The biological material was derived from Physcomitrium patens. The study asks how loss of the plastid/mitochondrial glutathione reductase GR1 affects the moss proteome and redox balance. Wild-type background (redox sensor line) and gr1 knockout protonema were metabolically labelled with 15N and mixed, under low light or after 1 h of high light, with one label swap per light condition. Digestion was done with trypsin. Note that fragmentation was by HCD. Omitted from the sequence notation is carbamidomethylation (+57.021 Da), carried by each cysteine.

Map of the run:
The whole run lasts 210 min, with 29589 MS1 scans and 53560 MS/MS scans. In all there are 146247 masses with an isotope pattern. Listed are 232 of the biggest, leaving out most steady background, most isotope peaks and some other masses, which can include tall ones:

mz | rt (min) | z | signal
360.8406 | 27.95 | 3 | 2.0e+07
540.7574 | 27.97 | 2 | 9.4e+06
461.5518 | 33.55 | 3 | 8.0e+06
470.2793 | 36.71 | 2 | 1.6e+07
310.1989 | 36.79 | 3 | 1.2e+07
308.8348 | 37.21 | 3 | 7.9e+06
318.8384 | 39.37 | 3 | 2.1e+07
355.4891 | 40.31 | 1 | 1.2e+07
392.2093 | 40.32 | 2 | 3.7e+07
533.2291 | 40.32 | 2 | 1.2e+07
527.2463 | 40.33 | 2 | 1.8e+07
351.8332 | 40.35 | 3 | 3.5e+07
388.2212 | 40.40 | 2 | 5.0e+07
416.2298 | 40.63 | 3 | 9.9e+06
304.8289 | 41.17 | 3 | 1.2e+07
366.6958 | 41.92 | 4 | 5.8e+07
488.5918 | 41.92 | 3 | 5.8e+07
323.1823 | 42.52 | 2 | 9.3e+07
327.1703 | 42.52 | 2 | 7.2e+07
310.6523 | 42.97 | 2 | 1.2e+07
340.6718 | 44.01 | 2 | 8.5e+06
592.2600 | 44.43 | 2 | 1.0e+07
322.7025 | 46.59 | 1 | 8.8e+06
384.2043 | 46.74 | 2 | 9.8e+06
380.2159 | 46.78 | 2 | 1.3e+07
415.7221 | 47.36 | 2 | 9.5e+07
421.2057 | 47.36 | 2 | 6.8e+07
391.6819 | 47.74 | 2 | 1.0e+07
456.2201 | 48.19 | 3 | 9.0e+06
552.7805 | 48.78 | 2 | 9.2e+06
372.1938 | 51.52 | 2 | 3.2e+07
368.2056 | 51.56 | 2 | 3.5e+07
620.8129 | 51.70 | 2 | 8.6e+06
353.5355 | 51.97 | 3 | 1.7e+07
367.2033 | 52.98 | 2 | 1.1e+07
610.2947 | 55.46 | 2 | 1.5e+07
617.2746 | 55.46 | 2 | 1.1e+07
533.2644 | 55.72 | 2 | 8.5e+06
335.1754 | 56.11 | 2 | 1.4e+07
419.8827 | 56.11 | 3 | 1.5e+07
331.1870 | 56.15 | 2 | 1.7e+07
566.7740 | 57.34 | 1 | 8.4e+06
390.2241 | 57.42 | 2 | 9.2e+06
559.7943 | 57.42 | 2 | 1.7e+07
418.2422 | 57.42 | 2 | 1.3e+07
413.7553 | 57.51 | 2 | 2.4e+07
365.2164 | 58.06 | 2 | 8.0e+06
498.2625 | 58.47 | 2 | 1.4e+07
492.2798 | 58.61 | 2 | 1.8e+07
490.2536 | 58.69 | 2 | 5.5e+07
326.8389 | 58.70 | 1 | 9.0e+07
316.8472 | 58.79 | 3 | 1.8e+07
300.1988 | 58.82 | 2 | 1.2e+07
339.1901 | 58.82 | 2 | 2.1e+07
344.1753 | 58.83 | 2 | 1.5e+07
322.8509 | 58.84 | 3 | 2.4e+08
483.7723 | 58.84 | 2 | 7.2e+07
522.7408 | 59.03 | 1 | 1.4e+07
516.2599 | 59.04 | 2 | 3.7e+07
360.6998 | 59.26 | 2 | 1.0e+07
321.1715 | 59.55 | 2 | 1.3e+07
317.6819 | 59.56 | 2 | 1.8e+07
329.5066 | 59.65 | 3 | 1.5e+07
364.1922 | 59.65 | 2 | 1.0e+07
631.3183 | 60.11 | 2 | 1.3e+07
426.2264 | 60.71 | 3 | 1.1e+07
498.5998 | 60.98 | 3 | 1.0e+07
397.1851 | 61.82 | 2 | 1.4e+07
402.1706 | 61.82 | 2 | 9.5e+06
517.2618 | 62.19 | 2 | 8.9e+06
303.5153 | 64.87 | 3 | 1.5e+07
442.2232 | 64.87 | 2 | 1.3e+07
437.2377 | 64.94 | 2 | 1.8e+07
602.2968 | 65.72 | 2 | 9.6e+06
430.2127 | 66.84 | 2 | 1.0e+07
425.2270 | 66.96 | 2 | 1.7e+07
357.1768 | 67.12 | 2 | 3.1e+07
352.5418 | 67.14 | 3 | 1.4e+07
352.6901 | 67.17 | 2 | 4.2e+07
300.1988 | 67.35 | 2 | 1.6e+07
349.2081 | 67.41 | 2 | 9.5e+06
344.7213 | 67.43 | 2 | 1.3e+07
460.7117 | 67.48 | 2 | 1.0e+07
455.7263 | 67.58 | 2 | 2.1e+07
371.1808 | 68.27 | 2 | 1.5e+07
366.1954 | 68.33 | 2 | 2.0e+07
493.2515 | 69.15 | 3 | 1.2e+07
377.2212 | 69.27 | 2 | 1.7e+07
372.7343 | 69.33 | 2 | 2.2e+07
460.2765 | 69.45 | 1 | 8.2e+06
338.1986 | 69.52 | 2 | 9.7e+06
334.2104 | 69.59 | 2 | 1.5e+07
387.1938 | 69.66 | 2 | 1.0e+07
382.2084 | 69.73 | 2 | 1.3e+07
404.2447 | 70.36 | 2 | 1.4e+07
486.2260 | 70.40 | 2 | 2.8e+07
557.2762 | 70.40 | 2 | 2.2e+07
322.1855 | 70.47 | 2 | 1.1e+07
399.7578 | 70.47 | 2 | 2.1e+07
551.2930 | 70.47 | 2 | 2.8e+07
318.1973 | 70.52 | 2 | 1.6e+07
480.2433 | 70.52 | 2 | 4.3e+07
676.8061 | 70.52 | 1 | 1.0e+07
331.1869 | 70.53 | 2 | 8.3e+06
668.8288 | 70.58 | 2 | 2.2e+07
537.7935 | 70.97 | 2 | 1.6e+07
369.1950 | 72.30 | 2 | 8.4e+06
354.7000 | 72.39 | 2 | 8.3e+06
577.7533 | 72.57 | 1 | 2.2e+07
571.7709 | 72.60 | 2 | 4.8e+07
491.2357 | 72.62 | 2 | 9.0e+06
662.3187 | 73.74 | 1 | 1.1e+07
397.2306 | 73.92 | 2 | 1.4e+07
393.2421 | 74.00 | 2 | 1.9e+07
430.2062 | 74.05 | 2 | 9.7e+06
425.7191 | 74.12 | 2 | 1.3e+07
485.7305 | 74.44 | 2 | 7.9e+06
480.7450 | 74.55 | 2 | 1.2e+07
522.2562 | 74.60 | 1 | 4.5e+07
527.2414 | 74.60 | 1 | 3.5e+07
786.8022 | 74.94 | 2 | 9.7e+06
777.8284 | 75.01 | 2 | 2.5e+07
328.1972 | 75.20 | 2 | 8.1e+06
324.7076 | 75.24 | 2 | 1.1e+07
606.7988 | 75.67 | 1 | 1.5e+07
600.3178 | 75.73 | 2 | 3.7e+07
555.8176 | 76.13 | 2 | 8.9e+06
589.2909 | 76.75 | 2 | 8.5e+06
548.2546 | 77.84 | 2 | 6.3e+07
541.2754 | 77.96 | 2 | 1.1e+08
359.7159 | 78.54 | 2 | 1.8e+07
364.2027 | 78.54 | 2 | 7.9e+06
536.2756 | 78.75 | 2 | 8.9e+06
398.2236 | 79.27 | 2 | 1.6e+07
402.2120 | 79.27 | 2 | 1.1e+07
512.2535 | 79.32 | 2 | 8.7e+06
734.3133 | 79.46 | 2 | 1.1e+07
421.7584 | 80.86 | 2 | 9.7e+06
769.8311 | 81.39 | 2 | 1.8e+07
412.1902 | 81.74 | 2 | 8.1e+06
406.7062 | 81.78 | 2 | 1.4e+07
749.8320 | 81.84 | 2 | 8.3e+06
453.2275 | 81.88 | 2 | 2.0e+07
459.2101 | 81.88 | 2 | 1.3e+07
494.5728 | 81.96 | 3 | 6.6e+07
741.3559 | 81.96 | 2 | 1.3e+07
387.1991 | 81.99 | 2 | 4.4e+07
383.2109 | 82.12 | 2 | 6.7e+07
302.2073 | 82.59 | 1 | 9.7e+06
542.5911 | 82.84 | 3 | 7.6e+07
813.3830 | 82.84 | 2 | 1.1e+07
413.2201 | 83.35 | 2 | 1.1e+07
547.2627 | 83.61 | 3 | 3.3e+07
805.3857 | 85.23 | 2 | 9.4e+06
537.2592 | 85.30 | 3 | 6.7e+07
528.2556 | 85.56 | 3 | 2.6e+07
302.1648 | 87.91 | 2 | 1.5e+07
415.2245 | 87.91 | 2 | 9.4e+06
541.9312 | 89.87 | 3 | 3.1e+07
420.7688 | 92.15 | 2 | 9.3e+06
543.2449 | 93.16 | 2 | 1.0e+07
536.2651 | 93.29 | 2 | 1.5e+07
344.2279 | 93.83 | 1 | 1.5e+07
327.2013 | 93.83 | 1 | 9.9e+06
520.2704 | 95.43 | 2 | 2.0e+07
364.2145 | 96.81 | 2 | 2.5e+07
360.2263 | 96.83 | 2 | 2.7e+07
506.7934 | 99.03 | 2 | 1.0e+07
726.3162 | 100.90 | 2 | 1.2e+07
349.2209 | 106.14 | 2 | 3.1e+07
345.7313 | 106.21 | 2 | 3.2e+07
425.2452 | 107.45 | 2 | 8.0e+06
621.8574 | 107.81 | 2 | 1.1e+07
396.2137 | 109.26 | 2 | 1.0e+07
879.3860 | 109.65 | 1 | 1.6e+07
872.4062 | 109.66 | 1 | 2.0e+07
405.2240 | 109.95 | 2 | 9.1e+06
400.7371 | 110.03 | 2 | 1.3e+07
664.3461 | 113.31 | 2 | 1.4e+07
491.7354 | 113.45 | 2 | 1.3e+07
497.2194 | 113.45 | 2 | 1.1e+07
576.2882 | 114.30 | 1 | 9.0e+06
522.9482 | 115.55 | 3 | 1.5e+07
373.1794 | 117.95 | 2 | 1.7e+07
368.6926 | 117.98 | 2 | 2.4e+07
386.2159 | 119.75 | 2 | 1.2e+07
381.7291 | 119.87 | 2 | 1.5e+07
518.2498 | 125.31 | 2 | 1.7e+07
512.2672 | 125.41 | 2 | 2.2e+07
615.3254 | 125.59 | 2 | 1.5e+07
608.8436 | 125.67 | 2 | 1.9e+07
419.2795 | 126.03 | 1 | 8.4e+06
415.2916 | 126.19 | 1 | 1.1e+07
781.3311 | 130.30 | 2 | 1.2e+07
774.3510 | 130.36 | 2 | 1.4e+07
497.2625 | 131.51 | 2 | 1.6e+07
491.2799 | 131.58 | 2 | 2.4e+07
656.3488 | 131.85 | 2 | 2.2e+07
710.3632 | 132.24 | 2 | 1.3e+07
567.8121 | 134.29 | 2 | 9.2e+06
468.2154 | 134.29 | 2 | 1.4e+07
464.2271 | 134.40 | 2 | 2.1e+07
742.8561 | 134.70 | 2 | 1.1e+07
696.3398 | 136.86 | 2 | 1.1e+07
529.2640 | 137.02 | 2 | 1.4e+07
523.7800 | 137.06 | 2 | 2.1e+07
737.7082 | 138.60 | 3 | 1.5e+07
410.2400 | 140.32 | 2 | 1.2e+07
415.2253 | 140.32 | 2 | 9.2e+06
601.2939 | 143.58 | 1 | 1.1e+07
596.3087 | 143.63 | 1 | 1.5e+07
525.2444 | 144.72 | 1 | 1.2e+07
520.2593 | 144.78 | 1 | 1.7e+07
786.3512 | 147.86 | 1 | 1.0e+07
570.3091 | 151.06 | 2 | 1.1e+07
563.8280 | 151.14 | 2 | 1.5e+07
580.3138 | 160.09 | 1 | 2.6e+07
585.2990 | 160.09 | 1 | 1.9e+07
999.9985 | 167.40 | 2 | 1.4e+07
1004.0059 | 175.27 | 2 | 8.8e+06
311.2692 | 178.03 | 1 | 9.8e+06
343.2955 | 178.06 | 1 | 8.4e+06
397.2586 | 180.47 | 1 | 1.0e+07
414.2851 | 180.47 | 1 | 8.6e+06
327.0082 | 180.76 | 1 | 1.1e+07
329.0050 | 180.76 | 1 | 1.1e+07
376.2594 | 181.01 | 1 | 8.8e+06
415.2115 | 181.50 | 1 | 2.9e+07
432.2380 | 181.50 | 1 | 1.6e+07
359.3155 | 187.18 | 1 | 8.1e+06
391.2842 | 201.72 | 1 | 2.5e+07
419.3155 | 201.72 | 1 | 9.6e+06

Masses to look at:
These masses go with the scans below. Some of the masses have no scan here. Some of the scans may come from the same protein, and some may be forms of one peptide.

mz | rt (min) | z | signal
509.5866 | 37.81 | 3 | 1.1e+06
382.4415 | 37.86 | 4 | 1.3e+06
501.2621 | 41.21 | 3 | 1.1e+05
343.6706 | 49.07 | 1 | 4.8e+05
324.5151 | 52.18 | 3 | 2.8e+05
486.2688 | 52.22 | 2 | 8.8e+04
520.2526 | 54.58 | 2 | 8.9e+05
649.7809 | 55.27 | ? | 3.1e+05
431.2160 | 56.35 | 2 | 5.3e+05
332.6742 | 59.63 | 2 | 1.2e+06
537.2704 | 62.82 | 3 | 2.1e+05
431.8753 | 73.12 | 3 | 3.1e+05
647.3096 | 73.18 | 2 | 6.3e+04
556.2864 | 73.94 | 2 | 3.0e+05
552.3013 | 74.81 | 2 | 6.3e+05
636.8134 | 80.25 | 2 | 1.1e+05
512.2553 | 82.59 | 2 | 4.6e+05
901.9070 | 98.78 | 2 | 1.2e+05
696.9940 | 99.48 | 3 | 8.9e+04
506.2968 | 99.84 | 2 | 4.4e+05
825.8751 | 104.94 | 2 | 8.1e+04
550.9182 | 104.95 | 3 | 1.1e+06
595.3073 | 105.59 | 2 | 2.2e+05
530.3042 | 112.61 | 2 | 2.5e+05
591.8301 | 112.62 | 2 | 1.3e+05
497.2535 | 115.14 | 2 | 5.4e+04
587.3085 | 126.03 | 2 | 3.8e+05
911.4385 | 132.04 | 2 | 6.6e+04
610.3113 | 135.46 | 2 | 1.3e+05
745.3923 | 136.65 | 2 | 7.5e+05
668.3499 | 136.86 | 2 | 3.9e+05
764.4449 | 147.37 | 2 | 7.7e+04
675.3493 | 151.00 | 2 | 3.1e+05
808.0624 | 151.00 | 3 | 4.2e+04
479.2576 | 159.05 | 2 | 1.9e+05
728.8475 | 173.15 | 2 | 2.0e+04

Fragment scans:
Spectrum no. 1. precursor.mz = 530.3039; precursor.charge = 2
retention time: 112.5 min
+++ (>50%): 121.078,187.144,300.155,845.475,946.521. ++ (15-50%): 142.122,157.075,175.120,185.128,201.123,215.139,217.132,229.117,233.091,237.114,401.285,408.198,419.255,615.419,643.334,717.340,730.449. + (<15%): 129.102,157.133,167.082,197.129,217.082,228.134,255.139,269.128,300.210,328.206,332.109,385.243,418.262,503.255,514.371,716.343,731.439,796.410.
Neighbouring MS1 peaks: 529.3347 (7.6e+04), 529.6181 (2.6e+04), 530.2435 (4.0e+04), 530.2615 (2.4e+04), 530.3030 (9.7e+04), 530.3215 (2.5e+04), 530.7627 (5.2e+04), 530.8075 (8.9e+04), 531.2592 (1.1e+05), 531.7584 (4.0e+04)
Peak labels:
ion	m/z
y1 +R	175.120
y3 +IL	401.285
y4 +I	514.371
y5 +T	615.419
y6 +D	730.449
y7 +D	845.475
y8 +T	946.521
b2 +IT	215.139
b2-H2O	197.129
a2	187.144
int. TD	217.082
int. TDD	332.109
Proposed sequence: ITDDTIILR
Confidence: secure, 99%
Other possibilities: none in contention

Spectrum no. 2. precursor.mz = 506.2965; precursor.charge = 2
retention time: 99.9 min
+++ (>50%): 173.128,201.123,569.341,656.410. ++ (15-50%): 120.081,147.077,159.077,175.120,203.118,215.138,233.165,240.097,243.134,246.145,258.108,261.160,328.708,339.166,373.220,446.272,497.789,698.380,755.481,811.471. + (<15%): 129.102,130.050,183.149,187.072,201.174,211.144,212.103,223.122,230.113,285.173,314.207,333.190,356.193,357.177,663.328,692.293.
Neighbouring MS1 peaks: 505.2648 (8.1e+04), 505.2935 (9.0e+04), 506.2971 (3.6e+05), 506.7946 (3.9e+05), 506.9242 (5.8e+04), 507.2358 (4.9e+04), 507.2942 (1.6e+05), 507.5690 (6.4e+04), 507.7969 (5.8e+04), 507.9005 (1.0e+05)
Peak labels:
ion	m/z
y1 +R	175.120
y3 +PT	373.220
y5 +PV	569.341
y5++	285.173
y6 +E	698.380
y7 +L	811.471
b2 +SI	201.123
b3 +L	314.207
y3-NH3	356.193
a2	173.128
precursor-NH3++	497.789
int. LE-CO	215.138
int. LE	243.134
Proposed sequence: SILEPVPTR
Confidence: secure, 99%
Other possibilities: none in contention
Probably co-isolated: QEVPLITGR/2 at m/z 506.79, with b2 258.108, y3 333.190, b3 357.177, y4 446.272, y6 656.410, y7 755.481

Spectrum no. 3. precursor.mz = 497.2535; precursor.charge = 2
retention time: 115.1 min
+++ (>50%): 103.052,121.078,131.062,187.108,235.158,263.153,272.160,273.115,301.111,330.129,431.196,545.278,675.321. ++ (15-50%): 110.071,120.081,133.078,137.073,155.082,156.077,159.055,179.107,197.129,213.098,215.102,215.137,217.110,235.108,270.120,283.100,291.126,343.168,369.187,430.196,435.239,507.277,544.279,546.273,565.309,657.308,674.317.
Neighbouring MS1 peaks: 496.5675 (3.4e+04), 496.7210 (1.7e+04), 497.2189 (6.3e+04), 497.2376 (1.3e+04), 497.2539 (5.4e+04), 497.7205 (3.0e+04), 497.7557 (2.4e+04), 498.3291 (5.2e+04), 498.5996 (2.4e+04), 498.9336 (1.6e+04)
Peak labels:
ion	m/z
y1 +H	156.077
y2 +G	213.098
y3 +G	270.120
y4 +V	369.187
y6 +PV	565.309
b2 +DV	215.102
b3 +D	330.129
a2	187.108
imm. H	110.071
Proposed sequence: DVDVPVVGGH
Confidence: secure, 99%
Other possibilities: none in contention

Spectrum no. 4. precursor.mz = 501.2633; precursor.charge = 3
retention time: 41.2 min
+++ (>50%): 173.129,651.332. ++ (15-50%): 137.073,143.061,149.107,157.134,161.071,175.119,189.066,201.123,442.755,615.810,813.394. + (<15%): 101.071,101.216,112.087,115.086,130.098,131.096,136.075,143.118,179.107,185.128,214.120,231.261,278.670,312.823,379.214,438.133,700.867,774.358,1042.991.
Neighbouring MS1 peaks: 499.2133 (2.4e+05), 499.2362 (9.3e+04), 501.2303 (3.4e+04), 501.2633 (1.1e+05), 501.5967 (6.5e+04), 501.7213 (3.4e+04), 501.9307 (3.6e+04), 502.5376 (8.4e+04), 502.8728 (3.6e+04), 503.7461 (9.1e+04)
Peak labels:
ion	m/z
y1 +R	175.119
y4++ +QRP	278.670
y7++ +VTQ	442.755
y12++	651.332
y13++ +V	700.867
b2 +TV	201.123
b12++	615.810
a2	173.129
imm. Q	101.071
imm. R-NH3	112.087
Proposed sequence: TVASSGDVTQQRPR
Confidence: probable, 90%
Other possibilities: none in contention

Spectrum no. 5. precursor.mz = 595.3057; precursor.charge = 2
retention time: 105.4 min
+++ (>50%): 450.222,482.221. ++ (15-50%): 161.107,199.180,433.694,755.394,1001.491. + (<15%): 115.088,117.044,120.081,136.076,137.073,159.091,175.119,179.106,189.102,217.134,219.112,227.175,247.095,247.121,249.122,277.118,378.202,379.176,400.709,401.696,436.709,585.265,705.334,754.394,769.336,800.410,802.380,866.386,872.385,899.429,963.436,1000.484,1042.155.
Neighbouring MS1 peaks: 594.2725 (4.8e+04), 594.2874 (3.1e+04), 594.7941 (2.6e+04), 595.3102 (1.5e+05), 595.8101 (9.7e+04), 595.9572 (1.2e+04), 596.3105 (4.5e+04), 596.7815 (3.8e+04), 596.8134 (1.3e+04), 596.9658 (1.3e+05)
Peak labels:
ion	m/z
y1 +R	175.119
y3 +GM(+15.99)	379.176
y6 +FQD	769.336
y7 +P	866.386
y7++	433.694
y8 +P	963.436
y8++	482.221
b2 +II	227.175
y6-CH4SO	705.334
y7-CH4SO	802.380
y7-CH4SO++	401.696
y8-CH4SO++	450.222
a2	199.180
int. PPFQD	585.265
imm. F	120.081
Proposed sequence: IIPPFQDGM(+15.99)R
Confidence: secure, 99%
Other possibilities: none in contention

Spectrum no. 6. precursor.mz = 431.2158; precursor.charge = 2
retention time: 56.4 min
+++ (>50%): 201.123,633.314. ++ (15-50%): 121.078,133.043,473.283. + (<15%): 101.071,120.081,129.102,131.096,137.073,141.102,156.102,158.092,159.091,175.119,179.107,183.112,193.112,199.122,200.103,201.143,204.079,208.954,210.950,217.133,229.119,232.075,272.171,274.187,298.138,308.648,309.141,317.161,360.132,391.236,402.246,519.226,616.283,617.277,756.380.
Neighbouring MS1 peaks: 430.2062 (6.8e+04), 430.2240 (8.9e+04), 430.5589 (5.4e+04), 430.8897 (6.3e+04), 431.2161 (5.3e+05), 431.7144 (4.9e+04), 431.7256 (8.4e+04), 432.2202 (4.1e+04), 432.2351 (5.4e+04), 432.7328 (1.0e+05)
Peak labels:
ion	m/z
y1 +R	175.119
y2 +V	274.187
y3 +Q	402.246
y4 +A	473.283
y5 +C	633.314
y5++	317.161
b2 +DI	229.119
y1-NH3	158.092
y5-NH3	616.283
y5-NH3++	308.648
a2	201.123
int. AQ	200.103
int. CA-CO	204.079
int. CA	232.075
int. CAQ	360.132
imm. Q	101.071
imm. C(cam)	133.043
Proposed sequence: DICAQVR
Confidence: secure, 99%
Other possibilities: none in contention

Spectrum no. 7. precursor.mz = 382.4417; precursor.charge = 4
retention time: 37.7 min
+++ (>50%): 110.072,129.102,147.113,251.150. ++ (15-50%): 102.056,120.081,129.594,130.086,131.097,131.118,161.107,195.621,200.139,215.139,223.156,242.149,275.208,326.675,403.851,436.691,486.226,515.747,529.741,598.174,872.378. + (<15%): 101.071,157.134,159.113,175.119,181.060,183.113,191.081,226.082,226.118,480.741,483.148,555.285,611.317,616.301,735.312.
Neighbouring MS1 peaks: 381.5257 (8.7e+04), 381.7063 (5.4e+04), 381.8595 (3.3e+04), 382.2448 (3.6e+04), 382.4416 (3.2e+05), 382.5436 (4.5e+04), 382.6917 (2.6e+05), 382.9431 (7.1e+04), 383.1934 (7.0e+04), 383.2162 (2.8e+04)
Peak labels:
ion	m/z
y1 +K	147.113
y2 +K	275.208
y3++ +D	195.621
y6 +DDD	735.312
y7 +H	872.378
y7++	436.691
y8++ +V	486.226
y9++ +S	529.741
b2 +IQ	242.149
y1-H2O	129.102
y1-NH3	130.086
y2-NH3++	129.594
int. HDDD	483.148
imm. Q	101.071
imm. H	110.072
Proposed sequence: IQNLSVHDDDDKK
Confidence: secure, 99%
Other possibilities: none in contention

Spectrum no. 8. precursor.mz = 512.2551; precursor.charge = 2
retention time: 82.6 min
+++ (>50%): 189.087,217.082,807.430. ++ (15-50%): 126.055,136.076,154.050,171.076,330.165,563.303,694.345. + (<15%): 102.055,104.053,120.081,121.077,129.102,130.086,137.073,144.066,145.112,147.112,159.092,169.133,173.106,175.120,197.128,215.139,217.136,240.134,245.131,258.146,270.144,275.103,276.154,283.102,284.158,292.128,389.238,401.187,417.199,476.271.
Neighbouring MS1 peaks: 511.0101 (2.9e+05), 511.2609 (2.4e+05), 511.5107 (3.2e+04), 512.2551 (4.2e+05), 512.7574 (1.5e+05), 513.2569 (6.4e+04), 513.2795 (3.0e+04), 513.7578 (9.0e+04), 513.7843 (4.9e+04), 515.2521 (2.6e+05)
Peak labels:
ion	m/z
y1 +K	147.112
y2 +E	276.154
y3 +I	389.238
y4 +S	476.271
y5 +S	563.303
y6 +M	694.345
y7 +L	807.430
b2 +SE	217.082
b3 +L	330.165
y1-H2O	129.102
y1-NH3	130.086
y2-H2O	258.146
a2	189.087
int. LM-CO	217.136
int. LM	245.131
int. SSIE	417.199
imm. E	102.055
imm. M	104.053
Proposed sequence: SELMSSIEK
Confidence: secure, 99%
Other possibilities: none in contention

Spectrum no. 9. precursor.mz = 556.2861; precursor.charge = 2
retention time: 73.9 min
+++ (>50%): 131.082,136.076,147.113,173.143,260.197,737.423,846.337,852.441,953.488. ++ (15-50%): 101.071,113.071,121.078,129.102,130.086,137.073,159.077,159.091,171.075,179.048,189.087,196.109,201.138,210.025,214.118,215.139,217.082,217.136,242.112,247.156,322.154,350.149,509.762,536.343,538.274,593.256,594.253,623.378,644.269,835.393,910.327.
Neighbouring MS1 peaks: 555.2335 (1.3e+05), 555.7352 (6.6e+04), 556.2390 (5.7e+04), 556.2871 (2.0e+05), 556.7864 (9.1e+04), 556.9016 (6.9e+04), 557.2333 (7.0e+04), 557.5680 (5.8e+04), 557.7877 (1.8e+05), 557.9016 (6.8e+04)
Peak labels:
ion	m/z
y1 +K	147.113
y2 +I	260.197
y4 +YI	536.343
y5 +S	623.378
y6 +N	737.423
y7 +D	852.441
y8 +T	953.488
b2 +GT	159.077
y1-H2O	129.102
y1-NH3	130.086
b3-H2O	242.112
a2	131.082
int. TD-CO	189.087
int. TD	217.082
imm. Y	136.076
Proposed sequence: GTTDNSYIIK
Confidence: secure, 99%
Other possibilities: none in contention

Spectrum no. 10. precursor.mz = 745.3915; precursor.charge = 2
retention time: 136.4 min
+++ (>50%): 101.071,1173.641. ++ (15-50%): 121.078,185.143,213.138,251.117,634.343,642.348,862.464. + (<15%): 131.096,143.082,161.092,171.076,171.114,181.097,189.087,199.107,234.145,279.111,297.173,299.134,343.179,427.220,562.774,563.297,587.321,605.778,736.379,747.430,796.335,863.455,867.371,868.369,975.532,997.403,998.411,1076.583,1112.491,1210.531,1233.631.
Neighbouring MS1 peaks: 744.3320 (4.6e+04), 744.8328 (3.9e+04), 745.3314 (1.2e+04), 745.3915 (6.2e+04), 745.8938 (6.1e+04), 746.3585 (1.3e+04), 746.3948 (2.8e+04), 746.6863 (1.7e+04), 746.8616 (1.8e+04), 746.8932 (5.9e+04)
Peak labels:
ion	m/z
y2 +SK	234.145
y5 +SEL	563.297
y6 +A	634.343
y7 +L	747.430
y8 +D	862.464
y9 +L	975.532
y10 +T	1076.583
y11 +P	1173.641
y11++	587.321
b2 +TS	189.087
y12-H2O++	642.348
b2-H2O	171.076
b3-H2O	299.134
a2	161.092
precursor-H2O++	736.379
int. PT-CO	171.114
int. PT-H2O	181.097
int. PT	199.107
int. PTLD	427.220
imm. Q	101.071
Proposed sequence: TSQPTLDLASELSK
Confidence: secure, 99%
Other possibilities: none in contention

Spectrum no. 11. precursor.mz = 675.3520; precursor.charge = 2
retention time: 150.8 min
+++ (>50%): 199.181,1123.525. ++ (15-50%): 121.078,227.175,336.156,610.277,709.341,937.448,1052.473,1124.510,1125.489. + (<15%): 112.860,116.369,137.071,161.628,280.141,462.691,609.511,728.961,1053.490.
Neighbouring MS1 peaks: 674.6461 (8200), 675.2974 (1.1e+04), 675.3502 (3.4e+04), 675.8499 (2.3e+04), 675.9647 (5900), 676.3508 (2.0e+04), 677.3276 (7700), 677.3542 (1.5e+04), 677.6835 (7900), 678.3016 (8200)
Peak labels:
ion	m/z
y5	610.277
y6 +V	709.341
y8 +EV	937.448
y9 +D	1052.473
y10 +A	1123.525
b2 +LI	227.175
a2	199.181
Proposed sequence: LIADEVVCAFGR
Confidence: probable, 90%
Other possibilities: none in contention

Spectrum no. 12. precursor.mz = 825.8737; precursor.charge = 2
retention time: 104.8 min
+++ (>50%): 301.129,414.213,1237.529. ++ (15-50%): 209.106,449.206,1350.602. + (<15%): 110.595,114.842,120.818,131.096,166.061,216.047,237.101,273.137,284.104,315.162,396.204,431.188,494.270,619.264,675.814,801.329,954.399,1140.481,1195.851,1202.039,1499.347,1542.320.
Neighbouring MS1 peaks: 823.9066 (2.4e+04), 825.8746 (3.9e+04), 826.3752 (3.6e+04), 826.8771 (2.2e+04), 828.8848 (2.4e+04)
Peak labels:
ion	m/z
y4	494.270
y8	954.399
y10 +GE	1140.481
y11 +P	1237.529
y11++	619.264
y12 +L	1350.602
y12++	675.814
b2 +YH	301.129
b3 +L	414.213
b3-H2O	396.204
a2	273.137
Proposed sequence: YHLPGESEEDFATR
Confidence: probable, 90%
Other possibilities: none in contention

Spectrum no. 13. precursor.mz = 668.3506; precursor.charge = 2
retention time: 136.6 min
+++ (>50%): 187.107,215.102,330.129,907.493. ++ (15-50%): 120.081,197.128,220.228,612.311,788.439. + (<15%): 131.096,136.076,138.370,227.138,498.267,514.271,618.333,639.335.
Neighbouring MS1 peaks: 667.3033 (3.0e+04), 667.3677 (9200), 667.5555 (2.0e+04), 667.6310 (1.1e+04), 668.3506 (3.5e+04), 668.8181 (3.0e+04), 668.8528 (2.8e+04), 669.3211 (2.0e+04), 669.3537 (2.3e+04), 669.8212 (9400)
Compared with scan 3, the neutral mass is about 342.19 Da heavier. Shared peaks include that scan's b2 and b3. Moved by the same mass: scan 3's y1 to 498.267 (y5 here), y3 to 612.311 (y7 here), y6 to 907.493 (y10 here).
Peak labels:
ion	m/z
y5	498.267
y7 +GG	612.311
y10 +PVV	907.493
b2 +DV	215.102
b3 +D	330.129
a2	187.107
int. VP	197.128
Proposed sequence: DVDVPVVGGHAGIT
Confidence: probable, 90%
Other possibilities: none in contention

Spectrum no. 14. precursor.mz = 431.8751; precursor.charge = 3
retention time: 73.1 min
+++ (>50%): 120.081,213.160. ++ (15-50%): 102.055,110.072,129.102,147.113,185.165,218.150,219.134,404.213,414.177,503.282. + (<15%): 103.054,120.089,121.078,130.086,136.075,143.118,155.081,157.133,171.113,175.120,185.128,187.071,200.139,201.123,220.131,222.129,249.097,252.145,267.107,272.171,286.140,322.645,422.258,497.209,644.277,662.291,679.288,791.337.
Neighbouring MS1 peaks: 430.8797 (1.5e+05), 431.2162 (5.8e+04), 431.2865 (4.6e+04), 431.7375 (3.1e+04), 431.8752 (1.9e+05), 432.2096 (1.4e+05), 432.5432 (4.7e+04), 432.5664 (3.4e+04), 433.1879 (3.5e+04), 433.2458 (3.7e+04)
Peak labels:
ion	m/z
y1 +K	147.113
y2 +A	218.150
y4 +GE	404.213
y5 +V	503.282
y5++	252.145
b3 +FEH	414.177
b5 +FT	662.291
b6 +E	791.337
y1-H2O	129.102
y1-NH3	130.086
y2-H2O	200.139
y2-NH3	201.123
b5-H2O	644.277
b5-H2O++	322.645
int. GE	187.071
int. EH-H2O	249.097
int. EH	267.107
int. EVG	286.140
imm. E	102.055
imm. H	110.072
imm. F	120.081
Proposed sequence: FEHFTEVGEAK
Confidence: secure, 99%
Other possibilities: none in contention

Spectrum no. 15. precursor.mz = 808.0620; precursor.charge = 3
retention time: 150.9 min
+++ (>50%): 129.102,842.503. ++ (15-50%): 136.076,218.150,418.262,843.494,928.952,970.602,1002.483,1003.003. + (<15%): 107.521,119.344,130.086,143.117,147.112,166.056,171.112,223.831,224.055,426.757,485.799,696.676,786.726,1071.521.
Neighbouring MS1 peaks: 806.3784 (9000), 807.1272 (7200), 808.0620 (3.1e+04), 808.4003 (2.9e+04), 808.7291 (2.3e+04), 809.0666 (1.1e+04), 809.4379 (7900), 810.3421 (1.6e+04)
Peak labels:
ion	m/z
y1 +K	147.112
y2 +A	218.150
y4 +TV	418.262
y8	842.503
y9 +K	970.602
y9++	485.799
y16++	928.952
y17++ +F	1002.483
b2 +LG	171.112
y1-H2O	129.102
y1-NH3	130.086
a2	143.117
precursor-CH4SO+++	786.726
imm. Y	136.076
Proposed sequence: LGTM(+15.99)FGCDYYDIKPDLVTVAK
Confidence: probable, 90%
Other possibilities: none in contention

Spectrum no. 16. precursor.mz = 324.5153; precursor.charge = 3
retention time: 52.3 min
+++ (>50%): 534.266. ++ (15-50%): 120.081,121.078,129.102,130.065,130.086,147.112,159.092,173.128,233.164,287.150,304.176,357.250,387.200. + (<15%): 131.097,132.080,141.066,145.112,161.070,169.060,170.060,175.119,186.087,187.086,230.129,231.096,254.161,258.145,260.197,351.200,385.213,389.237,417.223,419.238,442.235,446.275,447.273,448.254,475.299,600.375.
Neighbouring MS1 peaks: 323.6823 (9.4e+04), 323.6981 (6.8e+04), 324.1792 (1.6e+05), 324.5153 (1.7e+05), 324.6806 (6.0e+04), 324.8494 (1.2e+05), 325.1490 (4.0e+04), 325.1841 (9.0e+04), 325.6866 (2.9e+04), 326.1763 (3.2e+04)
Peak labels:
ion	m/z
y1 +K	147.112
y2 +L	260.197
y3 +P	357.250
y5 +DK	600.375
b2 +AN	186.087
y1-H2O	129.102
y1-NH3	130.086
y6-NH3++	385.213
y7-NH3++	442.235
b2-NH3	169.060
imm. W	159.092
Proposed sequence: ANWDKPLK
Confidence: secure, 99%
Other possibilities: none in contention

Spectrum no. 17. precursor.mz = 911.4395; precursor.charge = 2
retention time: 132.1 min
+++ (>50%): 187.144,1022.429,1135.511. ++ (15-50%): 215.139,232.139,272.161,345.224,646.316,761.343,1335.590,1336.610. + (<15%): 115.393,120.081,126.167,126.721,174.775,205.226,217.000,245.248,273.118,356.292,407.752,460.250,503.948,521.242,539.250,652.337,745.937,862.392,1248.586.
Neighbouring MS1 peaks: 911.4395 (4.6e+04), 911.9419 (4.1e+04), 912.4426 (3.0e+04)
Peak labels:
ion	m/z
y2 +GR	232.139
y3 +L	345.224
y4 +D	460.250
y6 +GE	646.316
y7 +D	761.343
y8 +T	862.392
y9 +C	1022.429
y10 +I	1135.511
y11 +L	1248.586
b2 +TL	215.139
b3 +G	272.161
a2	187.144
int. GNT	273.118
Proposed sequence: TLGNTSLICTDGEDLGR
Confidence: secure, 99%
Other possibilities: none in contention

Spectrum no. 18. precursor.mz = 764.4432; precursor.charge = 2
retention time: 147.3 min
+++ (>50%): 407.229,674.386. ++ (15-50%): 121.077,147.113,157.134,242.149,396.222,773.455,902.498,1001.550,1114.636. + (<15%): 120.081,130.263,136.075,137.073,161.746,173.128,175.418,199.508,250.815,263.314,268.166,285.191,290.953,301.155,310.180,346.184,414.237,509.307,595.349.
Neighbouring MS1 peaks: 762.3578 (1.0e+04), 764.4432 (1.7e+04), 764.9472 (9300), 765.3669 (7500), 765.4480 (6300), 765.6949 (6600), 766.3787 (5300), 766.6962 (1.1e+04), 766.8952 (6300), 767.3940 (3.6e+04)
Peak labels:
ion	m/z
y1 +K	147.113
y2 +Y	310.180
y3 +P	407.229
y6 +PAV	674.386
y7 +V	773.455
y8 +E	902.498
y10 +LV	1114.636
b3 +LAG	242.149
b5 +AT	414.237
b5-H2O	396.222
b6-H2O	509.307
a2	157.134
int. VPA	268.166
imm. Y	136.075
Proposed sequence: LAGATLVEVPAVPYK
Confidence: secure, 99%
Other possibilities: none in contention

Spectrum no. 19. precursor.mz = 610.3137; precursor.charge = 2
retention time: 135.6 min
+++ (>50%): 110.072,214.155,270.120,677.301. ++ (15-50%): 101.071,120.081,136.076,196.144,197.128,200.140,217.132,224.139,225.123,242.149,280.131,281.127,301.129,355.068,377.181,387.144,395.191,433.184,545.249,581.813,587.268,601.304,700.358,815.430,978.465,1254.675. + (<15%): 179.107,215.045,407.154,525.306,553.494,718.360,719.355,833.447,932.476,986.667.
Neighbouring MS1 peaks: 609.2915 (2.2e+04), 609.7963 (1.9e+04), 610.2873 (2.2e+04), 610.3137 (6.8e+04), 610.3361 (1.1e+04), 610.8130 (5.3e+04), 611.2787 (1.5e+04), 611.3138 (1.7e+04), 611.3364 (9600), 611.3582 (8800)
Peak labels:
ion	m/z
y2 +HN	270.120
y3 +Y	433.184
y5 +PF	677.301
y8 +STL	978.465
b2 +QL	242.149
b2-H2O	224.139
b2-NH3	225.123
b5-H2O	525.306
b8-H2O	932.476
a1	101.071
a2	214.155
precursor-H2O++	601.304
int. YH	301.129
int. PFYH	545.249
imm. H	110.072
imm. F	120.081
imm. Y	136.076
Proposed sequence: QLSTLPFYHN
Confidence: uncertain, 60%
Other possibilities: none in contention

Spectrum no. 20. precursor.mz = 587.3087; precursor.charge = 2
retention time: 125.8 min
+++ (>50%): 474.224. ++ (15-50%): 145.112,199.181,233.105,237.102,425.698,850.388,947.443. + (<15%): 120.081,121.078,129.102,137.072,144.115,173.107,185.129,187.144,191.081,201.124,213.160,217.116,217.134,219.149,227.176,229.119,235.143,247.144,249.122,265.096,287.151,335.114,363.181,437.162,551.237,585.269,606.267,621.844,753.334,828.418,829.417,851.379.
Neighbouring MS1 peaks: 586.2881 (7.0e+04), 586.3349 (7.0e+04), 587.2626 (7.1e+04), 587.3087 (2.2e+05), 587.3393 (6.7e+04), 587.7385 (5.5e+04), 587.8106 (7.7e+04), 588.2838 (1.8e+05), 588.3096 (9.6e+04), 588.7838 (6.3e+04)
Compared with scan 5, the neutral mass is about 15.99 Da lighter. Shared peaks include that scan's b2. Shifted by that mass, divided by the ion's charge: scan 5's y3 to 363.181, y6 to 753.334, y7 to 850.388, y7++ to 425.698, y8 to 947.443.
Peak labels:
ion	m/z
y3 +GMR	363.181
y5 +QD	606.267
y6 +F	753.334
y7 +P	850.388
y7++	425.698
y8 +P	947.443
y8++	474.224
b2 +II	227.176
a2	199.181
int. PPFQD	585.269
imm. F	120.081
Proposed sequence: IIPPFQDGMR
Confidence: secure, 99%
Other possibilities: none in contention

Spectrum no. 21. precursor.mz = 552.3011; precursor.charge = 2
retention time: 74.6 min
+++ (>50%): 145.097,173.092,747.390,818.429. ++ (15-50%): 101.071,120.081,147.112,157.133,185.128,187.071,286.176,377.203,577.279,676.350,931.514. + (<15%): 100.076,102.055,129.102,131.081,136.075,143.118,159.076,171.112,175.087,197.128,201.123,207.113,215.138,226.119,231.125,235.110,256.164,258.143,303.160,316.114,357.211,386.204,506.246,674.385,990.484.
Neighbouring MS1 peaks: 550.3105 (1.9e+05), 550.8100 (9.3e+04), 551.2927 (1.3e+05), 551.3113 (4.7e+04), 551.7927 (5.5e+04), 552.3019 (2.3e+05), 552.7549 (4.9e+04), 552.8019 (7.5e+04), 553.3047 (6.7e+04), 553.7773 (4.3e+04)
Peak labels:
ion	m/z
y1 +K	147.112
y3 +TE	377.203
y4 +E	506.246
y5 +A	577.279
y6 +V	676.350
y7 +A	747.390
y8 +A	818.429
y9 +L	931.514
b2 +TA	173.092
b3 +L	286.176
b4 +A	357.211
y1-H2O	129.102
y2-H2O	258.143
a2	145.097
int. AV-CO	143.118
int. AL-CO	157.133
int. AV	171.112
int. AL	185.128
int. ALA	256.164
imm. E	102.055
Proposed sequence: TALAAVAETEK
Confidence: secure, 99%
Other possibilities: none in contention

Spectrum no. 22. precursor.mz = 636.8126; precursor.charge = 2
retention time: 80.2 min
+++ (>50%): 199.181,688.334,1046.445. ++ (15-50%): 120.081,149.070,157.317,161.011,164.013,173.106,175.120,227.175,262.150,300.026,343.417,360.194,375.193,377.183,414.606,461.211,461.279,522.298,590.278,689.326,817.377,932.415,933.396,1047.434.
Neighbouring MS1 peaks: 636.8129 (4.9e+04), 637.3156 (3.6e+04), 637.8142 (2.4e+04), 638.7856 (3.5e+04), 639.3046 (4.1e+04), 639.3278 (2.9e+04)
Peak labels:
ion	m/z
y1 +R	175.120
y4 +GND	461.211
y7 +GGI	688.334
y8 +E	817.377
y10 +ND	1046.445
b2 +LL	227.175
a2	199.181
Proposed sequence: LLNDEGGIGNDR
Confidence: secure, 99%
Other possibilities: none in contention

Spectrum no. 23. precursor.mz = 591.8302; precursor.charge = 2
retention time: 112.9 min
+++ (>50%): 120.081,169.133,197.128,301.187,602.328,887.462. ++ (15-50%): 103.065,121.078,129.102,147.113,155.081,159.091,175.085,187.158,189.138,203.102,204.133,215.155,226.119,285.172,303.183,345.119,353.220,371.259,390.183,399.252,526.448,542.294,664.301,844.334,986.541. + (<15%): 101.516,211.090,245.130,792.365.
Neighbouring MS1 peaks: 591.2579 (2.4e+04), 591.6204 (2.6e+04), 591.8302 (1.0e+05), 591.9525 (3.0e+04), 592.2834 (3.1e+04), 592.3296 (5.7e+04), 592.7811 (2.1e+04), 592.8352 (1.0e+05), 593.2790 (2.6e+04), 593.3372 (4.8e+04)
Peak labels:
ion	m/z
y1 +K	147.113
y2 +G	204.133
y3 +P	301.187
y6 +PGF	602.328
y9 +GVE	887.462
y10 +V	986.541
y11++ +P	542.294
b2 +VP	197.128
b4 +VG	353.220
y1-H2O	129.102
a2	169.133
int. PG	155.081
int. FP	245.130
imm. F	120.081
Proposed sequence: VPVGVEPGFPGK
Confidence: secure, 99%
Other possibilities: none in contention

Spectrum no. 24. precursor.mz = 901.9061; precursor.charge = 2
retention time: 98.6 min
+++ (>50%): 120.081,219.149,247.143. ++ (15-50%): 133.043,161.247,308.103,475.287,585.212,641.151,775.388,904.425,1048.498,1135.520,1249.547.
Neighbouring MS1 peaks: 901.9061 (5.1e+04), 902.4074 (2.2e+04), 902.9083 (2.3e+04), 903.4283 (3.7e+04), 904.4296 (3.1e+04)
Peak labels:
ion	m/z
y4	475.287
y7 +AND	775.388
y8 +E	904.425
y10 +GS	1048.498
y11 +S	1135.520
y12 +N	1249.547
b2 +VF	247.143
a2	219.149
int. FC	308.103
imm. F	120.081
imm. C(cam)	133.043
Proposed sequence: VFFCNSGSEANDTQVK
Confidence: probable, 90%
Other possibilities: none in contention

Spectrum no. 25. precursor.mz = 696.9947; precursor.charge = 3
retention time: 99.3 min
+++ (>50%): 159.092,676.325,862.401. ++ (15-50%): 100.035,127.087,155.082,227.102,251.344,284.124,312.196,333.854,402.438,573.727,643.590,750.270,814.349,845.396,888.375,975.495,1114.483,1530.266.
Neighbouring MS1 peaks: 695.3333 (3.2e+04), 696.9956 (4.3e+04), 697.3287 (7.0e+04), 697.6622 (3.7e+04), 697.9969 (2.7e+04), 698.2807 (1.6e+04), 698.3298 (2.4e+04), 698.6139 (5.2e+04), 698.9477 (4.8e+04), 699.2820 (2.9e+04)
Peak labels:
ion	m/z
y6	676.325
y7 +W	862.401
y8 +I	975.495
b8	888.375
b10 +PE	1114.483
b7-NH3	814.349
int. GP-CO	127.087
int. GP	155.082
int. PE	227.102
int. GPE	284.124
imm. W	159.092
Proposed sequence: QAHYETTGPEIWNQTEGK
Confidence: uncertain, 60%
Other possibilities: none in contention

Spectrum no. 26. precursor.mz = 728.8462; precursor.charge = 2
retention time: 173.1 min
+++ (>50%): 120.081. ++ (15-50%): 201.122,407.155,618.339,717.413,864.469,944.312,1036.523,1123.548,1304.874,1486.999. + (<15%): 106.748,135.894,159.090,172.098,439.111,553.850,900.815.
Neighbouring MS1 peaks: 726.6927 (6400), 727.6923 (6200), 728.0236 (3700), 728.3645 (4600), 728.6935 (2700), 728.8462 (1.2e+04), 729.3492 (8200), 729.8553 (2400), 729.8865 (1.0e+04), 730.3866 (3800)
Peak labels:
ion	m/z
y5	618.339
y6 +V	717.413
y7 +F	864.469
y9 +GD	1036.523
y10 +S	1123.548
int. FSGD	407.155
imm. F	120.081
imm. W	159.090
Proposed sequence: DAFSGDFVGSWIR
Confidence: probable, 90%
Other possibilities: none in contention

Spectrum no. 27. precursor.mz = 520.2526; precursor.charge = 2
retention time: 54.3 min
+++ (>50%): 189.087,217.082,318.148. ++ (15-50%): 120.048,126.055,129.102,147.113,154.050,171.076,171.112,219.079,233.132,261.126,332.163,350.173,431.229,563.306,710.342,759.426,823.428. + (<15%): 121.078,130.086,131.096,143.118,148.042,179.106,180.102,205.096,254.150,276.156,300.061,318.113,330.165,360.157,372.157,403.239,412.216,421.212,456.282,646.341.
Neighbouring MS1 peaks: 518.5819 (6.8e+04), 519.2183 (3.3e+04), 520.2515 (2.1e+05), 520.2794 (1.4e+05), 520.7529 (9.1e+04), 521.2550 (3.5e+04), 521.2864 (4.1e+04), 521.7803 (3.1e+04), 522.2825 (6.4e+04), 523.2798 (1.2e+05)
Against scan 8, the neutral mass is about 16.00 Da heavier. Shared peaks include scan 8's b2, b3, y1, y2 and y5. Moved by the same mass: that scan's y6 to 710.342, y7 to 823.428.
Peak labels:
ion	m/z
y1 +K	147.113
y2 +E	276.156
y5 +SSI	563.306
y6 +M(+15.99)	710.342
y7 +L	823.428
y7++	412.216
b2 +SE	217.082
b3 +L	330.165
y1-H2O	129.102
y1-NH3	130.086
y6-CH4SO	646.341
y7-CH4SO	759.426
a2	189.087
Proposed sequence: SELM(+15.99)SSIEK
Confidence: secure, 99%
Other possibilities: none in contention

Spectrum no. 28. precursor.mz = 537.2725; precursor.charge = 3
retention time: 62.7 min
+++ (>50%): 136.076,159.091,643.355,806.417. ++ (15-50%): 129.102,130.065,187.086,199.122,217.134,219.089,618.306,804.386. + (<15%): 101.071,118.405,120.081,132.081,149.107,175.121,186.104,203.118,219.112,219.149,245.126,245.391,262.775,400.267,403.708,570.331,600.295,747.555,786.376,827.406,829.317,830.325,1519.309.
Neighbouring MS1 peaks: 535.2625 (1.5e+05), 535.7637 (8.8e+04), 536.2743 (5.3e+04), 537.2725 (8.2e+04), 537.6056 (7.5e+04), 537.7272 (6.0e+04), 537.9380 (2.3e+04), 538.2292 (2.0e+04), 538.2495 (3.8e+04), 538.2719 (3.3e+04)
Peak labels: no ion series assigned
Proposed sequence: none found

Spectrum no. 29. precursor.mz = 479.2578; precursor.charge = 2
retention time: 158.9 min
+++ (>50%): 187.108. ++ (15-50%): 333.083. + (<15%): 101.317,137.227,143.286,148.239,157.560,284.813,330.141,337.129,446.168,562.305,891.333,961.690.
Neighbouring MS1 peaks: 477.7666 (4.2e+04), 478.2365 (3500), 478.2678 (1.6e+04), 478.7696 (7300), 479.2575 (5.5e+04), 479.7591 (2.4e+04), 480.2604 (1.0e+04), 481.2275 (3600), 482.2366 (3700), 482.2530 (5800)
Peak labels:
ion	m/z
y2 +PA	187.108
b3 +GCD	333.083
b4 +L	446.168
Proposed sequence: GCDLVIIPA
Confidence: favoured, 75%
Other possibilities: none in contention

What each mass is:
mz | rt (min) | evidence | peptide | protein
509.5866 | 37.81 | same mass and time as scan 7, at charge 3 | IQNLSVHDDDDKK | Uncharacterized protein (A0A2K1LAP2)
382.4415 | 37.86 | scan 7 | IQNLSVHDDDDKK | Uncharacterized protein (A0A2K1LAP2)
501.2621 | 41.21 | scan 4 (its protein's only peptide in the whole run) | TVASSGDVTQQRPR | Deubiquitinating enzyme MINDY-3/4 conserved domain-containing protein (A0A2K1KG53) (rests on one peptide)
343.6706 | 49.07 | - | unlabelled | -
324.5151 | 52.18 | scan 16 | ANWDKPLK | PPIase cyclophilin-type domain-containing protein (A0A2K1JFZ6)
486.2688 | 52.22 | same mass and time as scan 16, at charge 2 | ANWDKPLK | PPIase cyclophilin-type domain-containing protein (A0A2K1JFZ6)
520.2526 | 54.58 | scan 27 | SELM(+15.99)SSIEK | Malate dehydrogenase (A0A2K1JPZ2)
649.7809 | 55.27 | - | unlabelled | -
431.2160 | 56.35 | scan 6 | DICAQVR | Uncharacterized protein (A0A2K1LAP2)
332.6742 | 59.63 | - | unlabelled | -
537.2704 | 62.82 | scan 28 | unlabelled | -
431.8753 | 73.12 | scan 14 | FEHFTEVGEAK | Uncharacterized protein (A9TN49)
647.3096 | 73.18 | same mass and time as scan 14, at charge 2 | FEHFTEVGEAK | Uncharacterized protein (A9TN49)
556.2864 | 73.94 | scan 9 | GTTDNSYIIK | Flavodoxin-like domain-containing protein (A9RYP3)
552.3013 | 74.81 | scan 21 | TALAAVAETEK | Uncharacterized protein (A0A2K1LAP2)
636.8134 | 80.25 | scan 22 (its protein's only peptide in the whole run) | LLNDEGGIGNDR | Uncharacterized protein (A0A2K1IQC0) (rests on one peptide)
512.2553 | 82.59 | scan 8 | SELMSSIEK | Malate dehydrogenase (A0A2K1JPZ2)
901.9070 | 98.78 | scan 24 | VFFCNSGSEANDTQVK | Uncharacterized protein (A0A2K1LAP2)
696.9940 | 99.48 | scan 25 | QAHYETTGPEIWNQTEGK (uncertain) | Cysteine synthase 1 (A9TXJ4), if the peptide is right
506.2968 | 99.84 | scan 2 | SILEPVPTR | phosphoenolpyruvate carboxykinase (ATP) (A0A2K1J794)
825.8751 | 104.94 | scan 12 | YHLPGESEEDFATR | Uncharacterized protein (A0A2K1LAP2)
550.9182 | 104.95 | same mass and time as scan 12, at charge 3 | YHLPGESEEDFATR | Uncharacterized protein (A0A2K1LAP2)
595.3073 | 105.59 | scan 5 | IIPPFQDGM(+15.99)R | Uncharacterized protein (A0A2K1LAP2)
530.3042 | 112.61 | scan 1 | ITDDTIILR | Flavodoxin-like domain-containing protein (A9RYP3)
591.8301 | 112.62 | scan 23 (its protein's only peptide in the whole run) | VPVGVEPGFPGK | PIP2;3 (rests on one peptide)
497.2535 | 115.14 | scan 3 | DVDVPVVGGH | Malate dehydrogenase (A0A2K1JPZ2)
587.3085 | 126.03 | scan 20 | IIPPFQDGMR | Uncharacterized protein (A0A2K1LAP2)
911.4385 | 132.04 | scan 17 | TLGNTSLICTDGEDLGR | PPIase cyclophilin-type domain-containing protein (A0A2K1JFZ6)
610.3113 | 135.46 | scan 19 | QLSTLPFYHN (uncertain) | Uncharacterized protein (A0A2K1LAP2), if the peptide is right
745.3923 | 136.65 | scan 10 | TSQPTLDLASELSK | Uncharacterized protein (A0A2K1LAP2)
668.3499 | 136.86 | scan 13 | DVDVPVVGGHAGIT | Malate dehydrogenase (A0A2K1JPZ2)
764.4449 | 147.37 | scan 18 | LAGATLVEVPAVPYK | Cysteine synthase 1 (A9TXJ4)
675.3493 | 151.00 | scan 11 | LIADEVVCAFGR | Uncharacterized protein (A0A2K1LAP2)
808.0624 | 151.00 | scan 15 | LGTM(+15.99)FGCDYYDIKPDLVTVAK | Uncharacterized protein (A0A2K1LAP2)
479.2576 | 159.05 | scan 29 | GCDLVIIPA (uncertain) | Malate dehydrogenase (A0A2K1JPZ2), if the peptide is right
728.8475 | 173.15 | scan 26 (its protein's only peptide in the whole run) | DAFSGDFVGSWIR | carbonic anhydrase (A0A2K1IVR3) (rests on one peptide)

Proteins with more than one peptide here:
- Scans 1 and 9: 2 peptides of Flavodoxin-like domain-containing protein (LOC112291487, A9RYP3). These scans cover residues 96-104 and 122-131 of its 723 residues.
- Scans 3, 8, 13 and 27: 3 peptides of Malate dehydrogenase (LOC112290003, A0A2K1JPZ2). These scans cover residues 197-210 and 328-336 of its 345 residues. Scan 29 may belong here too.
- Scans 5, 6, 7, 10, 11, 12, 15, 20, 21 and 24: 9 peptides of Uncharacterized protein (LOC112285886, A0A2K1LAP2). These scans cover residues 8-20, 120-133, 143-158, 220-233, 286-318, 377-383, 385-394 and 473-483 of its 493 residues. Scan 19 may belong here too.
- Scans 16 and 17: 2 peptides of PPIase cyclophilin-type domain-containing protein (LOC112291725, A0A2K1JFZ6). These scans cover residues 140-156 and 328-335 of its 357 residues.